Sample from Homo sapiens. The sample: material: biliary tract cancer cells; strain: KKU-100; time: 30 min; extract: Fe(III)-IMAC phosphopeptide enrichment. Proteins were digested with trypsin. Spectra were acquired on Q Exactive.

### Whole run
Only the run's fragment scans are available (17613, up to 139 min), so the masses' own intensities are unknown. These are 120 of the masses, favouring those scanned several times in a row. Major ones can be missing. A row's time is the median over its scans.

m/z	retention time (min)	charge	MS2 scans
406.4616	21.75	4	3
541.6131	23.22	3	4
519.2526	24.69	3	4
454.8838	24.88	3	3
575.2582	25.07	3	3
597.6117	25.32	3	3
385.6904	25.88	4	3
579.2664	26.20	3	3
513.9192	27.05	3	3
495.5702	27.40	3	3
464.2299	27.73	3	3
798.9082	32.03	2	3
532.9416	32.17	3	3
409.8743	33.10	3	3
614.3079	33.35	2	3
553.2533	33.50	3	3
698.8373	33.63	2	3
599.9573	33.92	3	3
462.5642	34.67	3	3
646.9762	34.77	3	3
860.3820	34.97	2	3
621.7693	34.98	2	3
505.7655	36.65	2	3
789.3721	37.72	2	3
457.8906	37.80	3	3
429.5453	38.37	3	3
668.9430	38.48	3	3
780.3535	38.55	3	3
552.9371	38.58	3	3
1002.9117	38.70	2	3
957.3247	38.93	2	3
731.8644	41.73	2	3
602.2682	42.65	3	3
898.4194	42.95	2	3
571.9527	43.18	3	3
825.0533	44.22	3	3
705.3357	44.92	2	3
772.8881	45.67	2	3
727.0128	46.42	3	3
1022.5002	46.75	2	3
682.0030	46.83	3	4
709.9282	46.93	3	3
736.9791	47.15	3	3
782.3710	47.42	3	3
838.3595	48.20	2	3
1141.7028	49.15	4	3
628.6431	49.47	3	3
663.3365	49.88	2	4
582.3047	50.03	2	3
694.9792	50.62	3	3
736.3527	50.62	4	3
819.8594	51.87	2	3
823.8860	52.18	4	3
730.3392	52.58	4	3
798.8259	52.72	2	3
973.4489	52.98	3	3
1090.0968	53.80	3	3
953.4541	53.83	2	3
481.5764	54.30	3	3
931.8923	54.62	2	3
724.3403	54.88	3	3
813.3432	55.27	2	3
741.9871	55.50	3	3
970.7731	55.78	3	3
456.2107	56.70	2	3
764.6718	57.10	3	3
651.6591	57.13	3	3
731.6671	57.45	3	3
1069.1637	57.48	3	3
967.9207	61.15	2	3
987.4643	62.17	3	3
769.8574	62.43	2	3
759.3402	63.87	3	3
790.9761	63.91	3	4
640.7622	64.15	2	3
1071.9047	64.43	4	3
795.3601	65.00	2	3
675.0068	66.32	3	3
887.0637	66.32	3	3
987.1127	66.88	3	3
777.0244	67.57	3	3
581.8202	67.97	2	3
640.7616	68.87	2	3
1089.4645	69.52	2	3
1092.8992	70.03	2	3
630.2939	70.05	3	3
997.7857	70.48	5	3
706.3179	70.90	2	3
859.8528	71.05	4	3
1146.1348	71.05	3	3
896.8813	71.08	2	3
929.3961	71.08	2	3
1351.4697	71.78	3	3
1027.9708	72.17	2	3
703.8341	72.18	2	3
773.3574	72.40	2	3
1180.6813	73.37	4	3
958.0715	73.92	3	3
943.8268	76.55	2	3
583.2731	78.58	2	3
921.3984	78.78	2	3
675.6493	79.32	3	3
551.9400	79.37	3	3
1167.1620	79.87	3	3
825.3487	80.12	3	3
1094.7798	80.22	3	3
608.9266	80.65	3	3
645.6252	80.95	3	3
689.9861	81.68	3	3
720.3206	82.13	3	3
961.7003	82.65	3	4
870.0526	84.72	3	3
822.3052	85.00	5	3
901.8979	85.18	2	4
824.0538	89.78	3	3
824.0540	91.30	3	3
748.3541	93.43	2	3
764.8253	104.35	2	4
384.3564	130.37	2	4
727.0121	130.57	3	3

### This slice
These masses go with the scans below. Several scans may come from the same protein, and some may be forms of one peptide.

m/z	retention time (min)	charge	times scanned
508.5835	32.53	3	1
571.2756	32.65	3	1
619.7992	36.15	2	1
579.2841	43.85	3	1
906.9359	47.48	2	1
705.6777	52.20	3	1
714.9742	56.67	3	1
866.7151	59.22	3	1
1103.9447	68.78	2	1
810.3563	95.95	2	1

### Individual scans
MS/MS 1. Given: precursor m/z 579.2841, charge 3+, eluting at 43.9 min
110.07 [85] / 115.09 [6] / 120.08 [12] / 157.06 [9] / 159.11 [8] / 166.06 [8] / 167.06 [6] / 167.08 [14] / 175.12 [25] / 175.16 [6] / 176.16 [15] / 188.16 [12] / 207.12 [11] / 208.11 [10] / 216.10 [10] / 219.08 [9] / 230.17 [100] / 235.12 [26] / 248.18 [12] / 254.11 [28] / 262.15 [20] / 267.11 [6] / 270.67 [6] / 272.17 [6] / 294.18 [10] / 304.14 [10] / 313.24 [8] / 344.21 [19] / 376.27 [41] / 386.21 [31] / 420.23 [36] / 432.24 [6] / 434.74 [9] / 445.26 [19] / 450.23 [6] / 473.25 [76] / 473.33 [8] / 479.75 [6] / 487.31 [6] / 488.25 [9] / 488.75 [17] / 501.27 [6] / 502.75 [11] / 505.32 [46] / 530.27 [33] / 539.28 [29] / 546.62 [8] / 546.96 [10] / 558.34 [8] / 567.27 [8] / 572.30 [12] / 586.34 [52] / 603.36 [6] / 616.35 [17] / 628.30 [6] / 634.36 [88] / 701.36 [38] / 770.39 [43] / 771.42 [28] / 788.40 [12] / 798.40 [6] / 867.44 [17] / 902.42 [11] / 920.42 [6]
Best candidate: (+229.16)-NELDS(+79.97)PHEEK(+229.16), firm, 99%
Matched peaks: {"y1": 376.27, "y2": 505.32, "y3": 634.36, "y4": 771.42, "y4++": 386.21, "y5++": 434.74, "b1": 344.21, "b2": 473.25, "b3": 586.34, "b4": 701.36, "y2-H2O": 487.31, "y3-H2O": 616.35, "b5-H3PO4": 770.39, "b6-H3PO4": 867.44, "b7-H3PO4++": 502.75, "b8-H3PO4++": 567.27, "a2": 445.26, "a3": 558.34, "p-H3PO4+++": 546.62, "internal PH-CO": 207.12, "internal PH": 235.12, "internal HE": 267.11, "imm H": 110.07, "intact tag": 230.17, "p-H3PO4+++ iso1": 546.96}

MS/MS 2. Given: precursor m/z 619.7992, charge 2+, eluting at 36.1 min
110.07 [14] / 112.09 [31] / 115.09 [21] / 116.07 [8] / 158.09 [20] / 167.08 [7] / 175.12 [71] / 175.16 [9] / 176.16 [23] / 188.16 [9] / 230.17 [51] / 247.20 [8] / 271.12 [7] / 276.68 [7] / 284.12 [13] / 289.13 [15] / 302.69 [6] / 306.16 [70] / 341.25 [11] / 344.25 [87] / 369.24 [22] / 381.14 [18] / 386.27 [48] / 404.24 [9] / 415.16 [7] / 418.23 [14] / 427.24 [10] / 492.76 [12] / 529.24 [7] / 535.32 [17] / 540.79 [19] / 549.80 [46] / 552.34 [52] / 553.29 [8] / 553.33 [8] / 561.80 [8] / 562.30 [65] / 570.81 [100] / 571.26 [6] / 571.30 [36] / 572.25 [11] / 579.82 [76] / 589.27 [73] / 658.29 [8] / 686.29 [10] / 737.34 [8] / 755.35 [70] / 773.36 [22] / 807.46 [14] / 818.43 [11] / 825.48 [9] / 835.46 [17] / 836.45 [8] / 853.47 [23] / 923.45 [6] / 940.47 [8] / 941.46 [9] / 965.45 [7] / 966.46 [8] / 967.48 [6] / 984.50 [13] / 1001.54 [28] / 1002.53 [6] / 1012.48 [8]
Best candidate: (+229.16)-RPS(+79.97)PGEMR, firm, 99%
Matched peaks: {"y1": 175.12, "y2": 306.16, "y5": 589.27, "b1": 386.27, "y1-NH3": 158.09, "y2-NH3": 289.13, "y5-H2O": 571.26, "y5-NH3": 572.25, "y6-H3PO4": 658.29, "y7-H3PO4": 755.35, "b3-H3PO4": 552.34, "b6-H3PO4": 835.46, "b6-H3PO4++": 418.23, "p-H3PO4++": 570.81, "internal PGE": 284.12, "internal PGEM": 415.16, "imm R-NH3": 112.09, "intact tag": 230.17}

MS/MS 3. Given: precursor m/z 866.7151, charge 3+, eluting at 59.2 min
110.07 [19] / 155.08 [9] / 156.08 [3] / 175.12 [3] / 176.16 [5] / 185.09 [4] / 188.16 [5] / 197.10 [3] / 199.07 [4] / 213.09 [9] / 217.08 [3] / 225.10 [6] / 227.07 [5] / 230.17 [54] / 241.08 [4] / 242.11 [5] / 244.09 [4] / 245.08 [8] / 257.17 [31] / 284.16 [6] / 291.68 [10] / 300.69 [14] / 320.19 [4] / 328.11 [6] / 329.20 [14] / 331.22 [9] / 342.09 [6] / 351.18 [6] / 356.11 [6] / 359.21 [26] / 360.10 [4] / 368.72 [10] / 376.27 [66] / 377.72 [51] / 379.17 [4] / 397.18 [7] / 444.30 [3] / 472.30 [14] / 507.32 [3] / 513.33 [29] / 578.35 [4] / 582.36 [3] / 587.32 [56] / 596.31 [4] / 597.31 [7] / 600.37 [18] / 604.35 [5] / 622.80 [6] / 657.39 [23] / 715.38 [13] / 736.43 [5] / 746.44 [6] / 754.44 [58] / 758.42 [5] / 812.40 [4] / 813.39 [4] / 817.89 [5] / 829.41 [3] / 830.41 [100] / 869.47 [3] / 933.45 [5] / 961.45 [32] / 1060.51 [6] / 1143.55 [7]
Best candidate: (+229.16)-ELDQDMVT(+79.97)EDEDDPGSHK(+229.16), firm, 99%
Matched peaks: {"y1": 376.27, "y2": 513.33, "y2++": 257.17, "y3": 600.37, "y3++": 300.69, "y4": 657.39, "y4++": 329.20, "y5": 754.44, "y5++": 377.72, "y6": 869.47, "b1": 359.21, "b2": 472.30, "b3": 587.32, "b4": 715.38, "b5": 830.41, "b6": 961.45, "b7": 1060.51, "y3-H2O": 582.36, "y3-H2O++": 291.68, "y4-H2O++": 320.19, "y5-H2O": 736.43, "y5-H2O++": 368.72, "b5-H2O": 812.40, "b8-H3PO4": 1143.55, "a1": 331.22, "a2": 444.30, "a6": 933.45, "internal PG": 155.08, "internal DP-CO": 185.09, "internal SH-CO": 197.10, "internal DP": 213.09, "internal ED-CO": 217.08, "internal SH": 225.10, "internal ED-H2O": 227.07, "internal PGS": 242.11, "internal DQ": 244.09, "internal ED": 245.08, "internal DDP": 328.11, "internal DED-H2O": 342.09, "internal DED": 360.10, "internal PGSH": 379.17, "imm H": 110.07, "intact tag": 230.17}

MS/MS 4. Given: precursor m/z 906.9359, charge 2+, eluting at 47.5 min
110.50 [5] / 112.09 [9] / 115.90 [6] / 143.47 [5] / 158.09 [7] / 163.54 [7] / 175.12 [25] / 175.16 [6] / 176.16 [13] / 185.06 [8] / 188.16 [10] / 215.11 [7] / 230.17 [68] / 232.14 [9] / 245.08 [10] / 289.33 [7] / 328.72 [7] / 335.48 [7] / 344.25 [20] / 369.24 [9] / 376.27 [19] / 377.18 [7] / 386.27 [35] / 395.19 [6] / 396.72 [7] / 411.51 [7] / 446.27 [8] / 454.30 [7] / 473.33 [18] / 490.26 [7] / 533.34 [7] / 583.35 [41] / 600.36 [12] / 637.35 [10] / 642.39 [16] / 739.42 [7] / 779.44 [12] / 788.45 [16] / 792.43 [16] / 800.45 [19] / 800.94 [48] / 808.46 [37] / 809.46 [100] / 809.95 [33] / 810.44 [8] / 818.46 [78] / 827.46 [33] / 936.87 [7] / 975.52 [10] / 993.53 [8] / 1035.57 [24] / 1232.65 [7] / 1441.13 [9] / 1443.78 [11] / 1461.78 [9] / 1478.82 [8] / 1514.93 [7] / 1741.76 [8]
Best candidate: (+229.16)-RQS(+79.97)PEPS(+79.97)PVTLGR, firm, 98%
Matched peaks: {"y1": 175.12, "y2": 232.14, "y4": 446.27, "y6": 642.39, "b1": 386.27, "y1-NH3": 158.09, "y2-NH3": 215.11, "y8-H3PO4": 808.46, "b3-H3PO4": 583.35, "imm R-NH3": 112.09, "intact tag": 230.17}

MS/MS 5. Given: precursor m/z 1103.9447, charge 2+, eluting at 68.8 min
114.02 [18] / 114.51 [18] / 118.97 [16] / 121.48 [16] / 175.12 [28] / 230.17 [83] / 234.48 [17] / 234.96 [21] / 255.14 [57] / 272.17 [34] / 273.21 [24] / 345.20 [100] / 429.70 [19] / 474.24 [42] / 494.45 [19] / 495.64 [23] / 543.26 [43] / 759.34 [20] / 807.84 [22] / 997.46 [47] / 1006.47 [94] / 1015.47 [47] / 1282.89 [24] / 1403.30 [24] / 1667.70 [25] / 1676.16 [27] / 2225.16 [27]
Best candidate: (+229.16)-DES(+79.97)TDS(+79.97)GLSMSSYSVPR, speculative, 15% / (+229.16)-DES(+79.97)TDSGLS(+79.97)MSSYSVPR, speculative, 15% / (+229.16)-DES(+79.97)TDSGLSMSS(+79.97)YSVPR, speculative, 15% / (+229.16)-DES(+79.97)TDSGLSMS(+79.97)SYSVPR, speculative, 15%
Matched peaks (best match): {"y1": 175.12, "y2": 272.17, "b1": 345.20, "b2": 474.24, "y2-NH3": 255.14, "b3-H3PO4": 543.26, "b5-H3PO4": 759.34, "intact tag": 230.17}

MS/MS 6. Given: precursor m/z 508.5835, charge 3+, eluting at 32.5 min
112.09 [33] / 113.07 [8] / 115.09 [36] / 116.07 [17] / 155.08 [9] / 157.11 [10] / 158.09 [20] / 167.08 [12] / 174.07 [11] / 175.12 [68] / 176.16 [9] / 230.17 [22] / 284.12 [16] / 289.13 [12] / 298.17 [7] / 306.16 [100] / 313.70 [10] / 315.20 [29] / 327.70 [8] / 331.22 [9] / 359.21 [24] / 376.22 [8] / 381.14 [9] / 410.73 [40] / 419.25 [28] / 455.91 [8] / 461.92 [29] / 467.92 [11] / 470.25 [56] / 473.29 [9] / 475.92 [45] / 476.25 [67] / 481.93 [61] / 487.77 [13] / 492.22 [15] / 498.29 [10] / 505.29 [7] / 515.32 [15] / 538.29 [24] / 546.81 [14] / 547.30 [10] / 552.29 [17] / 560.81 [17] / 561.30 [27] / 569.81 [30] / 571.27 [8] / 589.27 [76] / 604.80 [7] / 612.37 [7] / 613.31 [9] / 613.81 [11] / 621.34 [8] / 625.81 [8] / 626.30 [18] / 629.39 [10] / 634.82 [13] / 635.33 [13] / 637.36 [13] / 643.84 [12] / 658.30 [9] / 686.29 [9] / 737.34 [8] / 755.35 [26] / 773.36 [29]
Compared with scan 2, this peptide measures about 285.14 Da heavier. Recurring here: scan 2's y1, y2 and y5.
Best candidate: (+229.16)-ERRPS(+79.97)PGEMR, firm, 99%
Matched peaks: {"y1": 175.12, "y2": 306.16, "y4": 492.22, "y5": 589.27, "b1": 359.21, "b2": 515.32, "y1-H2O": 157.11, "y1-NH3": 158.09, "y2-NH3": 289.13, "y5-H2O": 571.27, "y6-H3PO4": 658.30, "y7-H3PO4": 755.35, "b2-NH3": 498.29, "b3-NH3++": 327.70, "b4-NH3++": 376.22, "b5-H3PO4++": 419.25, "b8-H3PO4++": 560.81, "a1": 331.22, "p-H3PO4+++": 475.92, "internal PGE": 284.12, "imm R-NH3": 112.09, "intact tag": 230.17, "p-H3PO4+++ iso1": 476.25}

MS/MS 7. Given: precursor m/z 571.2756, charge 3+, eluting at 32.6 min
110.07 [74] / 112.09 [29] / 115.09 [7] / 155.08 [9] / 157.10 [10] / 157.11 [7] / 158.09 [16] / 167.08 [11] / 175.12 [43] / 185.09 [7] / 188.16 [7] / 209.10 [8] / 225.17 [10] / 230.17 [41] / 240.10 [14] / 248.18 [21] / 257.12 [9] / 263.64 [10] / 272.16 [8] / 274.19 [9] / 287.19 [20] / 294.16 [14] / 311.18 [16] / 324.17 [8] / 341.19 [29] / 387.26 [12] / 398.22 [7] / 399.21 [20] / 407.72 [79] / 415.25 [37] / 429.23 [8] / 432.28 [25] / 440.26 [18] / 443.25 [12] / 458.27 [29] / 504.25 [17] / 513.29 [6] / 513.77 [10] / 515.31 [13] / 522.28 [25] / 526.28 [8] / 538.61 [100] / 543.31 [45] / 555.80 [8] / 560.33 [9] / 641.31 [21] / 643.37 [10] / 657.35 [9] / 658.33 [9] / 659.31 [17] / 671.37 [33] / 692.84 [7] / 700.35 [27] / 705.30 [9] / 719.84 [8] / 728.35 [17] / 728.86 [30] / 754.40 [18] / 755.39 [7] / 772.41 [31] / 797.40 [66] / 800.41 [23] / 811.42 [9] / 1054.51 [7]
Best candidate: (+229.16)-GQQQEPGRYPS(+79.97)R, firm, 99%
Matched peaks: {"y1": 175.12, "b1": 287.19, "b2": 415.25, "b3": 543.31, "b4": 671.37, "b5": 800.41, "b8++": 555.80, "y1-H2O": 157.11, "y1-NH3": 158.09, "y3-H3PO4": 341.19, "y4-H3PO4": 504.25, "y7-H3PO4++": 407.72, "b2-NH3": 398.22, "b3-NH3": 526.28, "a2": 387.26, "a3": 515.31, "a4": 643.37, "a5": 772.41, "p-H3PO4+++": 538.61, "internal PGR": 311.18, "imm R-NH3": 112.09, "intact tag": 230.17}

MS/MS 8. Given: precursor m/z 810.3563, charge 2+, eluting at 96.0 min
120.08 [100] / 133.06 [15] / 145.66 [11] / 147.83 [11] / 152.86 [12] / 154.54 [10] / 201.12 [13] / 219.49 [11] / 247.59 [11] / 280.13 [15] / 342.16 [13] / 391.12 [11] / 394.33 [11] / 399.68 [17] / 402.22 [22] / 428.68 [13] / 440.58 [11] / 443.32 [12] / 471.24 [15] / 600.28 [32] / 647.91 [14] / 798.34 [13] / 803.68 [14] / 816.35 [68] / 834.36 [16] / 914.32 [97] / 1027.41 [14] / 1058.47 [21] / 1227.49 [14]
Best candidate: (+229.16)-GDS(+79.97)ETDLEALFN, firm, 98%
Matched peaks: {"y1": 133.06, "y2": 280.13, "b2": 402.22, "b6": 914.32, "b7": 1027.41, "b9": 1227.49, "b3-H3PO4": 471.24, "b4-H3PO4": 600.28, "b6-H3PO4": 816.35, "b8-H3PO4": 1058.47, "imm F": 120.08}

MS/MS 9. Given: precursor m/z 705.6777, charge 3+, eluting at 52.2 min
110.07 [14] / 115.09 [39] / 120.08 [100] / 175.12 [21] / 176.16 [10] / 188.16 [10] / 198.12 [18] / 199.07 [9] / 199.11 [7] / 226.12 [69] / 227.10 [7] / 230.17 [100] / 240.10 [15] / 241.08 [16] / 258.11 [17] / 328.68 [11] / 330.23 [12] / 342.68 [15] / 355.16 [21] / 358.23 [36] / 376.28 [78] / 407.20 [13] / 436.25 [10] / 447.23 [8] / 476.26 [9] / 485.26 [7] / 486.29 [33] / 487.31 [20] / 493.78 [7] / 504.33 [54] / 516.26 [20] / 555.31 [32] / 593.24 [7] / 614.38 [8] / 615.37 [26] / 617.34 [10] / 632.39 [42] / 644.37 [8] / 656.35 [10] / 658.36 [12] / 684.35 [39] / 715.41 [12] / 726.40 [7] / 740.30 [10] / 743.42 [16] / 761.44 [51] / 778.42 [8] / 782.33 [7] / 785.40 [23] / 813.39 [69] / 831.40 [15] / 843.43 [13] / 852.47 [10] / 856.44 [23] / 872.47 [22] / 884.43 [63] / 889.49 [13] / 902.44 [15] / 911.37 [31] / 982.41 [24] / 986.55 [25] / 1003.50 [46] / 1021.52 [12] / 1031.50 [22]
Best candidate: (+229.16)-QQS(+79.97)EEAFPQEQQK(+229.16), firm, 99%
Matched peaks: {"y1": 376.28, "y2": 504.33, "y3": 632.39, "y4": 761.44, "y5": 889.49, "y6": 986.55, "y6++": 493.78, "b1": 358.23, "b2": 486.29, "b4": 782.33, "b5": 911.37, "b6": 982.41, "y2-NH3": 487.31, "y3-H2O": 614.38, "y3-NH3": 615.37, "y4-H2O": 743.42, "y5-NH3": 872.47, "y5-H2O++": 436.25, "y6-NH3++": 485.26, "b3-H3PO4": 555.31, "b4-H3PO4": 684.35, "b5-H3PO4": 813.39, "b6-H3PO4": 884.43, "b7-H3PO4": 1031.50, "a1": 330.23, "internal PQ-CO": 198.12, "internal PQ": 226.12, "internal QE-H2O": 240.10, "internal QE": 258.11, "internal PQE": 355.16, "imm F": 120.08, "intact tag": 230.17}

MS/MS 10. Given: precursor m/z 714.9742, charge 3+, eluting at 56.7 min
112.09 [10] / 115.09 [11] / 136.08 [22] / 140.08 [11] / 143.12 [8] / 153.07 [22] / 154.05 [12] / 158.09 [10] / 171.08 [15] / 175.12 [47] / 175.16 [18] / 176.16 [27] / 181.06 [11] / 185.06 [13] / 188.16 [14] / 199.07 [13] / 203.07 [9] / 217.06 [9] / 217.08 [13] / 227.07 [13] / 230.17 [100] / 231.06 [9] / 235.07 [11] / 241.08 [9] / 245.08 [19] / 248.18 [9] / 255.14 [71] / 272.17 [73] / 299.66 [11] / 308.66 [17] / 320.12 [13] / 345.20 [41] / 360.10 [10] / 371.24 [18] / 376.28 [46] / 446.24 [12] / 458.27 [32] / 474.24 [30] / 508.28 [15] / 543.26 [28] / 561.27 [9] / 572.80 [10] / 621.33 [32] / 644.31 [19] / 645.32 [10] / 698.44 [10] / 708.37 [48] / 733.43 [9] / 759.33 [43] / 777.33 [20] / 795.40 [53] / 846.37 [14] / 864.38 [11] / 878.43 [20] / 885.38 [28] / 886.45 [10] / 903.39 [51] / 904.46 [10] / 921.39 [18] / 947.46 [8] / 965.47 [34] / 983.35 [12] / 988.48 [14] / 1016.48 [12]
Best candidate: (+229.16)-DESTDSGLS(+79.97)M(+15.99)SSYSVPR, fair, 80% / (+229.16)-DEST(+79.97)DSGLSM(+15.99)SSYSVPR, speculative, 10%
Matched peaks (best match): {"y1": 175.12, "y2": 272.17, "y3": 371.24, "y4": 458.27, "y5": 621.33, "y6": 708.37, "y7": 795.40, "b1": 345.20, "b2": 474.24, "b3": 561.27, "b6": 864.38, "b7": 921.39, "y1-NH3": 158.09, "y2-NH3": 255.14, "y8-CH4SO": 878.43, "b3-H2O": 543.26, "b4-H2O": 644.31, "b5-H2O": 759.33, "b6-H2O": 846.37, "b7-H2O": 903.39, "b8-H2O": 1016.48, "a2": 446.24, "internal DS-H2O": 185.06, "internal ES-H2O": 199.07, "internal DS": 203.07, "internal M(+15.99)S-H2O": 217.06, "internal ES": 217.08, "internal M(+15.99)S": 235.07, "imm R-NH3": 112.09, "imm Y": 136.08, "intact tag": 230.17}

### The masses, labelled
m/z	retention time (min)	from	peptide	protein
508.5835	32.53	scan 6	(+229.16)-ERRPS(+79.97)PGEMR	PPP1R18
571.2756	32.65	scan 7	(+229.16)-GQQQEPGRYPS(+79.97)R	BAZ1A
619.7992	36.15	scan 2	(+229.16)-RPS(+79.97)PGEMR	PPP1R18
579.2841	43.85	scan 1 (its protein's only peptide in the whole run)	(+229.16)-NELDS(+79.97)PHEEK(+229.16)	TRMT10A (rests on one peptide)
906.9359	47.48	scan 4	(+229.16)-RQS(+79.97)PEPS(+79.97)PVTLGR	BAZ1A
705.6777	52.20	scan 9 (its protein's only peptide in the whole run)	(+229.16)-QQS(+79.97)EEAFPQEQQK(+229.16)	GLCE (rests on one peptide)
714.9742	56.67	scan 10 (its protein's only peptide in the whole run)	(+229.16)-DESTDSGLS(+79.97)M(+15.99)SSYSVPR (site uncertain)	YAP1 (rests on one peptide)
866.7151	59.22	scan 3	(+229.16)-ELDQDMVT(+79.97)EDEDDPGSHK(+229.16)	BAZ1A
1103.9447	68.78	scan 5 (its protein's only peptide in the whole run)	(+229.16)-DES(+79.97)TDS(+79.97)GLSMSSYSVPR (only a guess)	YAP1, if the peptide is right (rests on one peptide)
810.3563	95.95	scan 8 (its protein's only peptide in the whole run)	(+229.16)-GDS(+79.97)ETDLEALFN	YAP1 (rests on one peptide)

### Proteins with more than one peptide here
- Scans 2 and 6: 2 peptides of Phostensin (PPP1R18, Q6NYC8). These scans cover residues 121-130 of its 613 residues.
- Scans 3, 4 and 7: 3 peptides of Bromodomain adjacent to zinc finger domain protein 1A (BAZ1A, Q9NRL2). These scans cover residues 724-741, 1286-1297 and 1411-1423 of its 1556 residues.
- Scans 8 and 10: 2 peptides of Transcriptional coactivator YAP1 (YAP1, P46937). These scans cover residues 59-70 and 395-411 of its 504 residues. Scan 5 may belong here too.